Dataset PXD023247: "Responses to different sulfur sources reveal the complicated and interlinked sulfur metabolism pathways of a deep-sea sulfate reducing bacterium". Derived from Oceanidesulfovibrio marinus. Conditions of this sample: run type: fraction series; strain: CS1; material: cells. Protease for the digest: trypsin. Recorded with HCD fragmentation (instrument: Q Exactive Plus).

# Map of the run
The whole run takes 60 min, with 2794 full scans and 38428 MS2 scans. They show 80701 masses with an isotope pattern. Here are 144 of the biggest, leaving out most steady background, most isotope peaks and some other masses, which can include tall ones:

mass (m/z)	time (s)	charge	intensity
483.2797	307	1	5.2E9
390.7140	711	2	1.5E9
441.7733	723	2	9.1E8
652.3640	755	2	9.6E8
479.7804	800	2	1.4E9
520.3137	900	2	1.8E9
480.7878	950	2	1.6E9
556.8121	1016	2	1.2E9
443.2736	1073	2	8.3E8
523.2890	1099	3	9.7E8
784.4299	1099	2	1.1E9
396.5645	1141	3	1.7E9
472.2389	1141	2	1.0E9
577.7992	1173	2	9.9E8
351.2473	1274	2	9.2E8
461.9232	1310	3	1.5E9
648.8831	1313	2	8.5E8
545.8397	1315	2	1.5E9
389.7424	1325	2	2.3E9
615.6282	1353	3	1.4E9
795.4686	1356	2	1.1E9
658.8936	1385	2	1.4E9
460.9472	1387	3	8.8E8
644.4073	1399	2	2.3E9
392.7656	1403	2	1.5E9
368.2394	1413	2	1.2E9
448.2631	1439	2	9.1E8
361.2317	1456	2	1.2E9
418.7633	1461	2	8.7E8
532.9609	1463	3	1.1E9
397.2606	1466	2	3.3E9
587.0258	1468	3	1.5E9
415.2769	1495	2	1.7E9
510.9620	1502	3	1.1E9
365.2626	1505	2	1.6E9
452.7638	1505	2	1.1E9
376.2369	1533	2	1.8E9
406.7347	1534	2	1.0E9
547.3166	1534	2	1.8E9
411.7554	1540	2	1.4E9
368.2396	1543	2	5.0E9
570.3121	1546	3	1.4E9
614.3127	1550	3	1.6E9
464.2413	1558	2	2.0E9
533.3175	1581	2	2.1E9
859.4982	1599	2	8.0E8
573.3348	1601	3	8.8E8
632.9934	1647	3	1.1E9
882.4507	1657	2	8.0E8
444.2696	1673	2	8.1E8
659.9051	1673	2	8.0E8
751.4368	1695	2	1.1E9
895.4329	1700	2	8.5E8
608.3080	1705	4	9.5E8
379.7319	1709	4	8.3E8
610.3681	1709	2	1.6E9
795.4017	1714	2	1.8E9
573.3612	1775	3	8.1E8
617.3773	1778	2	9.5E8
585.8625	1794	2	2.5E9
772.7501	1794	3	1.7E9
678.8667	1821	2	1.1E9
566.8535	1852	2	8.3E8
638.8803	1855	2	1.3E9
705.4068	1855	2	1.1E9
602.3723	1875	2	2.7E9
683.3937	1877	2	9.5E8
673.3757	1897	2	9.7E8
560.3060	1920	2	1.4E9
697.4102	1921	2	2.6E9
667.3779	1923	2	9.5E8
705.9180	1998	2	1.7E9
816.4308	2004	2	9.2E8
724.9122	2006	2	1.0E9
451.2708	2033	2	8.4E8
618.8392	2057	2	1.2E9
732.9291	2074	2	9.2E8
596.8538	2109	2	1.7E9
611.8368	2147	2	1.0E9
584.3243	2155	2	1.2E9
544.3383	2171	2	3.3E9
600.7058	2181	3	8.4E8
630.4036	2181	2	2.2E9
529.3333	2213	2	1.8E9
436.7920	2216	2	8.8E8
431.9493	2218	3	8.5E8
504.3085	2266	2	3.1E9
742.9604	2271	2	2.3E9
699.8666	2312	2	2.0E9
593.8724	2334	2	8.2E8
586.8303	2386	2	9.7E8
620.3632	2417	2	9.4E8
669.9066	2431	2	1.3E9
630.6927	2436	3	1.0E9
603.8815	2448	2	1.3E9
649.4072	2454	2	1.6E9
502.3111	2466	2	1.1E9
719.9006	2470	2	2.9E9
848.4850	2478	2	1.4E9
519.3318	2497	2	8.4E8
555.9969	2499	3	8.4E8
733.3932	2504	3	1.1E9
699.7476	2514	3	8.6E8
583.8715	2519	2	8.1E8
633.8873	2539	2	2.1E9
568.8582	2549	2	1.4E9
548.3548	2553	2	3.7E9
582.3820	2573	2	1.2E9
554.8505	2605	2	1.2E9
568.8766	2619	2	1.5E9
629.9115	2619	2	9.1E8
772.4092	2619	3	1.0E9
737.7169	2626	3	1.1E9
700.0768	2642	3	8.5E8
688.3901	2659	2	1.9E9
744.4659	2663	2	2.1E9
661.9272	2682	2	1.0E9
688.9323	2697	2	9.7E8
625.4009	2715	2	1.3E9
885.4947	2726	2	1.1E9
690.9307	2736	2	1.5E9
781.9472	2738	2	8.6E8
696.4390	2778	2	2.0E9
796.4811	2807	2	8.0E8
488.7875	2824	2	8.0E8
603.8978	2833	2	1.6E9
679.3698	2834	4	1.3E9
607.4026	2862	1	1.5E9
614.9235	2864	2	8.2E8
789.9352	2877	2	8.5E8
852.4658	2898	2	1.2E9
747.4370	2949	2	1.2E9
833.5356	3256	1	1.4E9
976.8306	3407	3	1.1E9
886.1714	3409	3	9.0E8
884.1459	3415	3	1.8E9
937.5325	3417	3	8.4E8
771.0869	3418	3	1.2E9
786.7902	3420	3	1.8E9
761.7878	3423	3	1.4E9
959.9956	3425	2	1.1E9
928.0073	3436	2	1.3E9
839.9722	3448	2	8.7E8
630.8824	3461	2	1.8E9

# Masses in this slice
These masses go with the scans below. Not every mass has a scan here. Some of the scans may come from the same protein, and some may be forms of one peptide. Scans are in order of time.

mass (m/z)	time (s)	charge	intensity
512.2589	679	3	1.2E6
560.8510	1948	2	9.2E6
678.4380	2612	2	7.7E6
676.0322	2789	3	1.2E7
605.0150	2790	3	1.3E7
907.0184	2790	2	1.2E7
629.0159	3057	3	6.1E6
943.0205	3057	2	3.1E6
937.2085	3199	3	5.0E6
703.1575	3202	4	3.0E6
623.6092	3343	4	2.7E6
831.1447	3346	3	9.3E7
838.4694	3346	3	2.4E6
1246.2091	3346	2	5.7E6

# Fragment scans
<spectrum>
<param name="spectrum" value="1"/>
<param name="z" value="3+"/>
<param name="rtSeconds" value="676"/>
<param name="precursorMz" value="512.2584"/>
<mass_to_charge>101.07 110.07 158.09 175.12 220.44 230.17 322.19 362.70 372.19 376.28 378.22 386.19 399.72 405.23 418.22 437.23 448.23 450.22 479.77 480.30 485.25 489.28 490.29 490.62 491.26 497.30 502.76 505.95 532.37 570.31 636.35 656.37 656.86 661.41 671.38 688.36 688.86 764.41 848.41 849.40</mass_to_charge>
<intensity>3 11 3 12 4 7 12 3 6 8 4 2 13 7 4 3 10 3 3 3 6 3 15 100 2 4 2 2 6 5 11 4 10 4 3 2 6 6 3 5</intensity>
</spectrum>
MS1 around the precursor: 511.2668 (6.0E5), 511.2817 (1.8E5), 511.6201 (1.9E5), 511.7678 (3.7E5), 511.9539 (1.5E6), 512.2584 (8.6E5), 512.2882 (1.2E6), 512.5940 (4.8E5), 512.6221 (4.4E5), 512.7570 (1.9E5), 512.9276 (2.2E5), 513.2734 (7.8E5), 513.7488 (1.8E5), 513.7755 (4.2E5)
Fragment ions:
- y1 +R, 175.12
- y4 +QVS, 489.28
- y5 +F, 636.35
- y6 +Q, 764.41
- b4²⁺, 386.19
- b5²⁺ +Q, 450.22
- y1-NH3, 158.09
- b3-CH4SO, 570.31
- immonium Q, 101.07
- immonium H, 110.07
- whole tag, 230.17
Top candidate: [TMT6plex]-EM[Oxidation]QHQFQVSR (0.90)
Source protein: FadR family transcriptional regulator (E8L03_18645, A0ABX6NL13)

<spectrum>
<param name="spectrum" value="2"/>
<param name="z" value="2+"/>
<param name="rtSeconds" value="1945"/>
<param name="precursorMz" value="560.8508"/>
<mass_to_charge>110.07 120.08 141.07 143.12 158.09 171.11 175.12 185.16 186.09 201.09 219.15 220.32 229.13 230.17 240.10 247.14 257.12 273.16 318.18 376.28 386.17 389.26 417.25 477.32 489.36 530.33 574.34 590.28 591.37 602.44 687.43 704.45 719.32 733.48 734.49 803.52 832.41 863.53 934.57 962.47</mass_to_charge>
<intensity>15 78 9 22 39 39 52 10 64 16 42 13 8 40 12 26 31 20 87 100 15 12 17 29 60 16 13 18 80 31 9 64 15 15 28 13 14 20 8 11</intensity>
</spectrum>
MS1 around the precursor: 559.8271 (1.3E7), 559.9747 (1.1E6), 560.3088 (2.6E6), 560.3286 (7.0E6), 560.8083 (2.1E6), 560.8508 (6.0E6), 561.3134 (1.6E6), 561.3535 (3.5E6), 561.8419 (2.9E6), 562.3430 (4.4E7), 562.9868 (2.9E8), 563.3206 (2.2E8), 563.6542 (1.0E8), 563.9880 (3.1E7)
Fragment ions:
- y1 +K[TMT6plex], 376.28
- y2 +T, 477.32
- y3 +N, 591.37
- y4 +I, 704.45
- y5 +V, 803.52
- b2 +AV, 171.11
- b3 +F, 318.18
- b4 +V, 417.25
- b5 +I, 530.33
- y3-NH3, 574.34
- y4-NH3, 687.43
- a2, 143.12
- a4, 389.26
- internal VF-CO, 219.15
- internal VF, 247.14
- immonium F, 120.08
- whole tag, 230.17
Top candidate: AVFVINTK[TMT6plex] (0.99)
Source protein: Thiol peroxidase (E8L03_05080, A0ABX6NCN0)

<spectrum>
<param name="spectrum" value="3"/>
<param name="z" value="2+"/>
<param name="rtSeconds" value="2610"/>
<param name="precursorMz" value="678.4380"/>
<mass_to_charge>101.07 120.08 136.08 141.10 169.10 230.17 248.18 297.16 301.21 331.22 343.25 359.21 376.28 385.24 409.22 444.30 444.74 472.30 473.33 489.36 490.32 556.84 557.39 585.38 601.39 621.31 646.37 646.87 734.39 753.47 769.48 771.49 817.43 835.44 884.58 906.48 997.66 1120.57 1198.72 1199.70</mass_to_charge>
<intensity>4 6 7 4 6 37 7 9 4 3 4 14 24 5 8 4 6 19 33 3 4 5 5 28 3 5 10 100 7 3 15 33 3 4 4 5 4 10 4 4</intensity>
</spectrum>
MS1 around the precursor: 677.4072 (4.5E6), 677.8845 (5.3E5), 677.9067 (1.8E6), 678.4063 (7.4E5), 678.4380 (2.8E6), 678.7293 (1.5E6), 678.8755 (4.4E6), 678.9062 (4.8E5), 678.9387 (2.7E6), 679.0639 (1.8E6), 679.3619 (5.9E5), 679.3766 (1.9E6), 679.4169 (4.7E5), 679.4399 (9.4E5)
Fragment ions:
- y1 +K[TMT6plex], 376.28
- y2 +N, 490.32
- y5 +PAL, 771.49
- y6 +L, 884.58
- y7 +L, 997.66
- b1 +[TMT6plex]-E, 359.21
- b2 +L, 472.30
- b3 +L, 585.38
- b5 +PA, 753.47
- a1, 331.22
- a2, 444.30
- a3, 557.39
- whole tag, 230.17
Top candidate: [TMT6plex]-ELLPALNK[TMT6plex] (0.99)
Source protein: Transcriptional regulator (DQK91_10890, A0A6P1ZFY7)

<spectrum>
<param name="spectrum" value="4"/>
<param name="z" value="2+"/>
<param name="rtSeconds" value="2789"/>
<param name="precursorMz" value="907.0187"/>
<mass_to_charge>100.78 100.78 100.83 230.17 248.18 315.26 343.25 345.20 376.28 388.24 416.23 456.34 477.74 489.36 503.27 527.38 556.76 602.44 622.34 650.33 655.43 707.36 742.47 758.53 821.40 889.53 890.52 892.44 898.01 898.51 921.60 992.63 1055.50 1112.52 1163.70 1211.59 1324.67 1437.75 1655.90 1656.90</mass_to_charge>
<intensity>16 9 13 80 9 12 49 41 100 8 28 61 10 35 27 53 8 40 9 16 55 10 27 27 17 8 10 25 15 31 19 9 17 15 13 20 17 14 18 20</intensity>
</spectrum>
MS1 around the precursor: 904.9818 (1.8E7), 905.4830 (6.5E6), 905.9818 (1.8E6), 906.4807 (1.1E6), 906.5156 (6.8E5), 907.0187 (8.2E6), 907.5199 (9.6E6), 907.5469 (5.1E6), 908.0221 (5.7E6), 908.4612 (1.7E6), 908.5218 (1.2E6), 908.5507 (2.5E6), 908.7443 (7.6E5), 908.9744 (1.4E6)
Fragment ions:
- y1 +K[TMT6plex], 376.28
- y2 +I, 489.36
- y3 +L, 602.44
- y5 +GV, 758.53
- y6 +Y, 921.60
- y7 +A, 992.63
- y9 +GN, 1163.70
- b1 +[TMT6plex]-D, 345.20
- b2 +A, 416.23
- b3 +S, 503.27
- b4 +F, 650.33
- b5 +G, 707.36
- b6 +N, 821.40
- b7 +A, 892.44
- b8 +Y, 1055.50
- b9 +G, 1112.52
- b10 +V, 1211.59
- b11 +L, 1324.67
- b12 +I, 1437.75
- a2, 388.24
- a4, 622.34
- parent-H2O²⁺, 898.01
- parent-NH3²⁺, 898.51
- whole tag, 230.17
Top candidate: [TMT6plex]-DASFGNAYGVLIK[TMT6plex] (0.99)
Source protein: Thiol peroxidase (E8L03_05080, A0ABX6NCN0)

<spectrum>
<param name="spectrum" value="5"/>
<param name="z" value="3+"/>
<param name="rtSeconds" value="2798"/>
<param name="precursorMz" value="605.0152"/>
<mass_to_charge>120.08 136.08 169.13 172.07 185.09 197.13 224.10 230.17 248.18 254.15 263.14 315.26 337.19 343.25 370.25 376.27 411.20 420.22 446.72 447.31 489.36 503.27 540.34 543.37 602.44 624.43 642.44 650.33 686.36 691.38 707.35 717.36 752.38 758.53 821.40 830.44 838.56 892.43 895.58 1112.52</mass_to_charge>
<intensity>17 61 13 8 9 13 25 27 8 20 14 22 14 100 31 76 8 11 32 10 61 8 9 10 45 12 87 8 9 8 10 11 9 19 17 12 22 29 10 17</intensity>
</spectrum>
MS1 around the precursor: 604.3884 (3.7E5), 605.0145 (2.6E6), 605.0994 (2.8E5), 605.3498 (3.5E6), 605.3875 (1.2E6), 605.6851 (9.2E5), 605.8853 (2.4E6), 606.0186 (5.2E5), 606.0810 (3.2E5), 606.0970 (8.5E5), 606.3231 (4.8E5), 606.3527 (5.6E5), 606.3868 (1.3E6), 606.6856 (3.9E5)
The same neutral mass as scan 4, at another charge and at about the same time. Recurring here: scan 4's b5, b6, b7, b9, y1, y2, y3 and y5.
Fragment ions:
- y1 +K[TMT6plex], 376.27
- y2 +I, 489.36
- y3 +L, 602.44
- y5 +GV, 758.53
- b3 +[TMT6plex]-DAS, 503.27
- b4 +F, 650.33
- b5 +G, 707.35
- b6 +N, 821.40
- b7 +A, 892.43
- b9 +YG, 1112.52
- immonium F, 120.08
- immonium Y, 136.08
- whole tag, 230.17
Top candidate: [TMT6plex]-DASFGNAYGVLIK[TMT6plex] (0.99)
Source protein: Thiol peroxidase (E8L03_05080, A0ABX6NCN0)

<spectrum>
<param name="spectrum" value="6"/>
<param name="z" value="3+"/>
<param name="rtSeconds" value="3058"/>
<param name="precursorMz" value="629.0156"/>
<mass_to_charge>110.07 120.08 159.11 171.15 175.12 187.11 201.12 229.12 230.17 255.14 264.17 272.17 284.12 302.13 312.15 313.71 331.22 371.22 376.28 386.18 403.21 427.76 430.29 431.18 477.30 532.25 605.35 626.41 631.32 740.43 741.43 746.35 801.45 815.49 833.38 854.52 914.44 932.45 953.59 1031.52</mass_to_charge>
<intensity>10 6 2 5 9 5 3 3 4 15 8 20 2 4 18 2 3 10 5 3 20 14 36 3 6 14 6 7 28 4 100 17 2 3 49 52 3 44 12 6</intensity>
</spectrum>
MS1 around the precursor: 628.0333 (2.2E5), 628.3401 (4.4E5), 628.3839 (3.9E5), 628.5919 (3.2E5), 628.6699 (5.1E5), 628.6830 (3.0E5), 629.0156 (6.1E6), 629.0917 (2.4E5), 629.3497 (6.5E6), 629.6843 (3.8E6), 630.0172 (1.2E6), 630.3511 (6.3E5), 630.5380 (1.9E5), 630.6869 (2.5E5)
Fragment ions:
- y1 +R, 175.12
- y2 +P, 272.17
- y3 +M, 403.21
- y4 +E, 532.25
- y5 +V, 631.32
- y6 +D, 746.35
- y7 +S, 833.38
- y8 +V, 932.45
- y9 +V, 1031.52
- b1 +[TMT6plex]-T, 331.22
- b2 +V, 430.29
- b4 +PV, 626.41
- b5 +D, 741.43
- b6 +L, 854.52
- b7 +V, 953.59
- y2-NH3, 255.14
- y3-NH3, 386.18
- y8-H2O, 914.44
- internal VS-CO, 159.11
- internal VS, 187.11
- internal DL-CO, 201.12
- internal DL, 229.12
- internal VSD-H2O, 284.12
- internal VSD, 302.13
- internal PVD, 312.15
- internal SDVE, 431.18
- whole tag, 230.17
Top candidate: [TMT6plex]-TVPVDLVVSDVEMPR (0.99)
Source protein: histidine kinase (E8L03_09110, A0ABX6NH97)

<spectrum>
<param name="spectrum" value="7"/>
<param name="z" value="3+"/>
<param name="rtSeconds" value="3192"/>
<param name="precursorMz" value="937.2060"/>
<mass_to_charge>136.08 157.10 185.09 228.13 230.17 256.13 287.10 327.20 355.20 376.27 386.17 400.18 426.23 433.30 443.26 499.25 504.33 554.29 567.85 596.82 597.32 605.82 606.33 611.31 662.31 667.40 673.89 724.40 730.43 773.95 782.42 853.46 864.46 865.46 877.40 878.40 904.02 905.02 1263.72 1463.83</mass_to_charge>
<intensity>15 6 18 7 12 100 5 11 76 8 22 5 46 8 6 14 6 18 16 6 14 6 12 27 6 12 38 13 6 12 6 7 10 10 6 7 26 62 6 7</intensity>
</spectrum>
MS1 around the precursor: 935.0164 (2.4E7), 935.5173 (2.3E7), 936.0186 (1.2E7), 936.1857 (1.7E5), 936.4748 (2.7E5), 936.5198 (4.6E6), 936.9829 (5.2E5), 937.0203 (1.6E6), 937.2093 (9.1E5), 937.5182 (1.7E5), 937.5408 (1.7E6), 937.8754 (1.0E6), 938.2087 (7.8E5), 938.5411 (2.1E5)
Fragment ions:
- y1 +K[TMT6plex], 376.27
- y2 +G, 433.30
- y3 +A, 504.33
- y4 +Y, 667.40
- y5 +D, 782.42
- y6 +A, 853.46
- y10, 1263.72
- y12 +LS, 1463.83
- b6²⁺, 567.85
- b8²⁺ +PD, 673.89
- b9²⁺ +L, 730.43
- b10²⁺ +S, 773.95
- internal PVTLAD, 597.32
- immonium Y, 136.08
- whole tag, 230.17
Top candidate: [TMT6plex]-DFTALK[TMT6plex]PDLSPVTLADYAGK[TMT6plex] (0.99)
Source protein: Thiol peroxidase (E8L03_05080, A0ABX6NCN0)

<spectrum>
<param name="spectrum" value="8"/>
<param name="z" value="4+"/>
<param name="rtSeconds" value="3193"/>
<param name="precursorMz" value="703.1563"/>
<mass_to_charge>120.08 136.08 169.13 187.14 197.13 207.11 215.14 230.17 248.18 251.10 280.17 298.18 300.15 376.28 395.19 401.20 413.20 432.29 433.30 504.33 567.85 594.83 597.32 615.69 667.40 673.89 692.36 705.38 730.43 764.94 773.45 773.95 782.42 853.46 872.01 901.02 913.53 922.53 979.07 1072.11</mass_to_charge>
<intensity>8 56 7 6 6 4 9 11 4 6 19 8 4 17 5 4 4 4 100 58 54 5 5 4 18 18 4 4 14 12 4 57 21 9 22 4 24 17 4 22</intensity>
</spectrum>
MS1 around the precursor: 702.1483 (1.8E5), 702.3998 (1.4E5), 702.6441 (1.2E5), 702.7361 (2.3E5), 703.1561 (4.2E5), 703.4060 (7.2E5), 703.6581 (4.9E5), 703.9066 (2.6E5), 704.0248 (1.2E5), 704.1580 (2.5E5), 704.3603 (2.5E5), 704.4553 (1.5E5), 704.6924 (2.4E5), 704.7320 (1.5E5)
The same neutral mass as scan 7, in a different charge state and at about the same time. The peaks in common include scan 7's b9²⁺, b10²⁺, y1, y2, y3, y4, y5 and y6.
Fragment ions:
- y1 +K[TMT6plex], 376.28
- y2 +G, 433.30
- y3 +A, 504.33
- y4 +Y, 667.40
- y5 +D, 782.42
- y6 +A, 853.46
- y18³⁺, 773.45
- b6²⁺, 567.85
- b8²⁺ +PD, 673.89
- b9²⁺ +L, 730.43
- b10²⁺ +S, 773.95
- b12²⁺ +PV, 872.01
- b13²⁺ +T, 922.53
- b14²⁺ +L, 979.07
- b16²⁺ +AD, 1072.11
- b10-H2O²⁺, 764.94
- b13-H2O²⁺, 913.53
- internal PV-CO, 169.13
- internal TL-CO, 187.14
- internal PV, 197.13
- internal TL, 215.14
- internal LSP-H2O, 280.17
- internal LSP, 298.18
- internal LAD, 300.15
- internal TLAD, 401.20
- internal PDLS, 413.20
- internal PVTLAD, 597.32
- immonium F, 120.08
- immonium Y, 136.08
- whole tag, 230.17
Top candidate: [TMT6plex]-DFTALK[TMT6plex]PDLSPVTLADYAGK[TMT6plex] (0.99)
Source protein: Thiol peroxidase (E8L03_05080, A0ABX6NCN0)

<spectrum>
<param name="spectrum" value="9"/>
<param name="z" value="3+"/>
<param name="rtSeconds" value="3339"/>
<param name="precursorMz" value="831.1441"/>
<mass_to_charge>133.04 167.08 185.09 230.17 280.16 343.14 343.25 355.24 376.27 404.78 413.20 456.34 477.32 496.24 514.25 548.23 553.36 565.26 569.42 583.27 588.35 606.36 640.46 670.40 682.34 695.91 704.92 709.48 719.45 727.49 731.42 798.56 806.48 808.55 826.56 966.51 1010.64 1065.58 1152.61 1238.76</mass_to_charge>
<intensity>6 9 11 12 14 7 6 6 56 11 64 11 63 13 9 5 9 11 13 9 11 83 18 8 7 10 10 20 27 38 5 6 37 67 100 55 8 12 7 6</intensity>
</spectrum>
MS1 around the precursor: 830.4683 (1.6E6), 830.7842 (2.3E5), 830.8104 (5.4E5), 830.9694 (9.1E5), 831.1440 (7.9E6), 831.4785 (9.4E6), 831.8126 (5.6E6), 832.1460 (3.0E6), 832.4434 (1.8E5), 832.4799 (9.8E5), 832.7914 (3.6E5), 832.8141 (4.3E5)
Fragment ions:
- y1 +K[TMT6plex], 376.27
- y2 +T, 477.32
- y3 +E, 606.36
- y4 +I, 719.45
- y5 +S, 806.48
- y6 +C[Carbamidomethyl], 966.51
- y7 +V, 1065.58
- y8 +S, 1152.61
- b1 +[TMT6plex]-L, 343.25
- b2 +I, 456.34
- b3 +I, 569.42
- b4 +A, 640.46
- b5 +S, 727.49
- b6 +V, 826.56
- b8 +PS, 1010.64
- b10 +LD, 1238.76
- y3-H2O, 588.35
- b5-H2O, 709.48
- b6-H2O, 808.55
- a6, 798.56
- internal PS-H2O, 167.08
- internal PS, 185.09
- internal PSLD, 413.20
- internal PSLDT, 514.25
- immonium C(cam), 133.04
- whole tag, 230.17
Top candidate: [TMT6plex]-LIIASVPSLDTSVC[Carbamidomethyl]SIETK[TMT6plex] (0.80); or [TMT6plex]-LIIASVPSLDTSVC[Carbamidomethyl]SLETK[TMT6plex] (0.20)
I/L variants: identical fragment masses.
Source protein: Thiol peroxidase (E8L03_05080, A0ABX6NCN0)

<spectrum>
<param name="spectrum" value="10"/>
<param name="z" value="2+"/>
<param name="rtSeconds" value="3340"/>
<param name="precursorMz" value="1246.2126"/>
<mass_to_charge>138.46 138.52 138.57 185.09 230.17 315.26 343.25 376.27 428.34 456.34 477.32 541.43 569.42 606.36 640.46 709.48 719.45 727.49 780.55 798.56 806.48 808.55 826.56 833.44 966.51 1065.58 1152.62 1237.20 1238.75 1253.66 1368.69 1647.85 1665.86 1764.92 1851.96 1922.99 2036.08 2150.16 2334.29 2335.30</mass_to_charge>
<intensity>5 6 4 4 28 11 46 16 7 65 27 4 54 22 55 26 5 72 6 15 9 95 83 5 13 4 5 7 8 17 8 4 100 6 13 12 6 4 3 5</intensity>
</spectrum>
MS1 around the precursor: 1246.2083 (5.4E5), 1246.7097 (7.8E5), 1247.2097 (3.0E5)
Fragment ions:
- y1 +K[TMT6plex], 376.27
- y2 +T, 477.32
- y3 +E, 606.36
- y4 +I, 719.45
- y5 +S, 806.48
- y6 +C[Carbamidomethyl], 966.51
- y7 +V, 1065.58
- y8 +S, 1152.62
- y9 +T, 1253.66
- y10 +D, 1368.69
- y13 +PSL, 1665.86
- y13²⁺, 833.44
- y14 +V, 1764.92
- y15 +S, 1851.96
- y16 +A, 1922.99
- y17 +I, 2036.08
- b1 +[TMT6plex]-L, 343.25
- b2 +I, 456.34
- b3 +I, 569.42
- b4 +A, 640.46
- b5 +S, 727.49
- b6 +V, 826.56
- b10, 1238.75
- y13-H2O, 1647.85
- b5-H2O, 709.48
- b6-H2O, 808.55
- a1, 315.26
- a2, 428.34
- a3, 541.43
- a6, 798.56
- parent-H2O²⁺, 1237.20
- internal PS, 185.09
- whole tag, 230.17
Top candidate: [TMT6plex]-LIIASVPSLDTSVC[Carbamidomethyl]SIETK[TMT6plex] (0.80); or [TMT6plex]-LIIASVPSLDTSVC[Carbamidomethyl]SLETK[TMT6plex] (0.20)
I/L variants: identical fragment masses.
Source protein: Thiol peroxidase (E8L03_05080, A0ABX6NCN0)

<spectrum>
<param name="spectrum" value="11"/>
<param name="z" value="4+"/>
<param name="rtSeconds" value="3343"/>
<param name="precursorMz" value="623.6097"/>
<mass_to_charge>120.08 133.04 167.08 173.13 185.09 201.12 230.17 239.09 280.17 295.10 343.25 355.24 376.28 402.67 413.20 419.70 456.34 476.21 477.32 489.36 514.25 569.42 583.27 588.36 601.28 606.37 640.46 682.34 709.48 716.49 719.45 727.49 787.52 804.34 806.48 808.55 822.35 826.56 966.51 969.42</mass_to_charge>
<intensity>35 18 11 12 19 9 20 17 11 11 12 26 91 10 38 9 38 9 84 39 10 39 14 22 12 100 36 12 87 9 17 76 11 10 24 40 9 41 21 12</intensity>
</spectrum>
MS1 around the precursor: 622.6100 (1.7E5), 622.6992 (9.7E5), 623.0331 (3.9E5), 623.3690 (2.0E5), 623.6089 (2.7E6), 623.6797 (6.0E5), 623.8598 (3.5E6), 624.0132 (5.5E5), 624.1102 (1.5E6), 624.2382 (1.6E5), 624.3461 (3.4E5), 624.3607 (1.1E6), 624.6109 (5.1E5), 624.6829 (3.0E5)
Fragment ions:
- y1 +K[TMT6plex], 376.28
- y2 +T, 477.32
- y3 +E, 606.37
- y4 +I, 719.45
- y5 +S, 806.48
- y6 +C[Carbamidomethyl], 966.51
- b1 +[TMT6plex]-L, 343.25
- b2 +I, 456.34
- b3 +I, 569.42
- b4 +A, 640.46
- b5 +S, 727.49
- b6 +V, 826.56
- y3-H2O, 588.36
- b5-H2O, 709.48
- b6-H2O, 808.55
- internal PS-H2O, 167.08
- internal SL-CO, 173.13
- internal PS, 185.09
- internal SL, 201.12
- internal PSLD, 413.20
- internal PSLDT, 514.25
- internal PSLDTS, 601.28
- immonium C(cam), 133.04
- whole tag, 230.17
Top candidate: [TMT6plex]-LIIASVPSLDTSVC[Carbamidomethyl]SIETK[TMT6plex] (0.80); or [TMT6plex]-LIIASVPSLDTSVC[Carbamidomethyl]SLETK[TMT6plex] (0.20)
I/L variants: identical fragment masses.
Source protein: Thiol peroxidase (E8L03_05080, A0ABX6NCN0)
Likely also present: [TMT6plex]-GEDGM[Oxidation]SFIANLLK[TMT6plex] (3+, m/z 623.68): y2 489.36, y4 716.49, y5 787.52, b6 822.35, b7 969.42

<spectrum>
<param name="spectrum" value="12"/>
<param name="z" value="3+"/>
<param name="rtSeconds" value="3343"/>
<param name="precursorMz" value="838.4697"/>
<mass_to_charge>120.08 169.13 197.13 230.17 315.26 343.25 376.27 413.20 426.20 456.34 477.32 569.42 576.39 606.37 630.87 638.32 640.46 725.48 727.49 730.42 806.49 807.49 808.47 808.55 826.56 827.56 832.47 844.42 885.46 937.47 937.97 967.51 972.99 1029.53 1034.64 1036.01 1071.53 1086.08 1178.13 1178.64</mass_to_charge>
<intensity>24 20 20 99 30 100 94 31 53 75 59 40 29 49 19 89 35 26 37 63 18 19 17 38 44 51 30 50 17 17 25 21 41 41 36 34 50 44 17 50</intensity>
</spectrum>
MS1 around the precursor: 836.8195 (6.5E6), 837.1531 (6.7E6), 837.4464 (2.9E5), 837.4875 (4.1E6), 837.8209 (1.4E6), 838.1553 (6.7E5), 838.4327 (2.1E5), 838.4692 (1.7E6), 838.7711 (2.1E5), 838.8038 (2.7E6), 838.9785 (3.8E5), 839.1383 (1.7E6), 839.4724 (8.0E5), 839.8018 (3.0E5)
Fragment ions:
- y1 +K[TMT6plex], 376.27
- y2 +T, 477.32
- y3 +E, 606.37
- y5 +SI, 806.49
- y13²⁺, 844.42
- y15²⁺ +SV, 937.47
- y16²⁺ +A, 972.99
- y17²⁺ +I, 1029.53
- y18²⁺ +I, 1086.08
- b1 +[TMT6plex]-L, 343.25
- b2 +I, 456.34
- b3 +I, 569.42
- b4 +A, 640.46
- b5 +S, 727.49
- b6 +V, 826.56
- b6-H2O, 808.55
- a1, 315.26
- parent-H2O³⁺, 832.47
- internal VP-CO, 169.13
- internal VP, 197.13
- whole tag, 230.17
- y15²⁺+i, 937.97
Top candidate: [TMT6plex]-LIIASVPSLDTSVC[Carbamidomethyl]SIETK[TMT6plex] + a sodium ion in place of a proton (+21.982 Da) (site open) (0.85)
Source protein: Thiol peroxidase (E8L03_05080, A0ABX6NCN0)

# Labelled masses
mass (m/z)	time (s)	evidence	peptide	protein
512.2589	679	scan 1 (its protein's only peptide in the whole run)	[TMT6plex]-EM[Oxidation]QHQFQVSR	FadR family transcriptional regulator (A0ABX6NL13) (rests on one peptide)
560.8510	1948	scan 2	AVFVINTK[TMT6plex]	Thiol peroxidase (A0ABX6NCN0)
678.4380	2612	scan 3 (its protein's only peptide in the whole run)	[TMT6plex]-ELLPALNK[TMT6plex]	Transcriptional regulator (A0A6P1ZFY7) (rests on one peptide)
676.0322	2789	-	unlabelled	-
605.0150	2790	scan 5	[TMT6plex]-DASFGNAYGVLIK[TMT6plex]	Thiol peroxidase (A0ABX6NCN0)
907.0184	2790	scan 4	[TMT6plex]-DASFGNAYGVLIK[TMT6plex]	Thiol peroxidase (A0ABX6NCN0)
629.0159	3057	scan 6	[TMT6plex]-TVPVDLVVSDVEMPR	histidine kinase (A0ABX6NH97)
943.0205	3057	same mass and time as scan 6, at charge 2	[TMT6plex]-TVPVDLVVSDVEMPR	histidine kinase (A0ABX6NH97)
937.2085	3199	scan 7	[TMT6plex]-DFTALK[TMT6plex]PDLSPVTLADYAGK[TMT6plex]	Thiol peroxidase (A0ABX6NCN0)
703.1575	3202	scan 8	[TMT6plex]-DFTALK[TMT6plex]PDLSPVTLADYAGK[TMT6plex]	Thiol peroxidase (A0ABX6NCN0)
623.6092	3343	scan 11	[TMT6plex]-LIIASVPSLDTSVC[Carbamidomethyl]SIETK[TMT6plex] (I or L uncertain)	Thiol peroxidase (A0ABX6NCN0)
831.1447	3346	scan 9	[TMT6plex]-LIIASVPSLDTSVC[Carbamidomethyl]SIETK[TMT6plex] (I or L uncertain)	Thiol peroxidase (A0ABX6NCN0)
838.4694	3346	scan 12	[TMT6plex]-LIIASVPSLDTSVC[Carbamidomethyl]SIETK[TMT6plex] with a sodium ion in place of a proton (+21.982 Da) (unlocalised)	Thiol peroxidase (A0ABX6NCN0)
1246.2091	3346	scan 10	[TMT6plex]-LIIASVPSLDTSVC[Carbamidomethyl]SIETK[TMT6plex] (I or L uncertain)	Thiol peroxidase (A0ABX6NCN0)

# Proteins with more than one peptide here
- Scans 2, 4, 5, 7, 8, 9, 10, 11 and 12: 4 peptides of Thiol peroxidase (E8L03_05080, A0ABX6NCN0). These scans cover residues 30-49, 51-69, 115-127 and 135-142 of its 171 residues.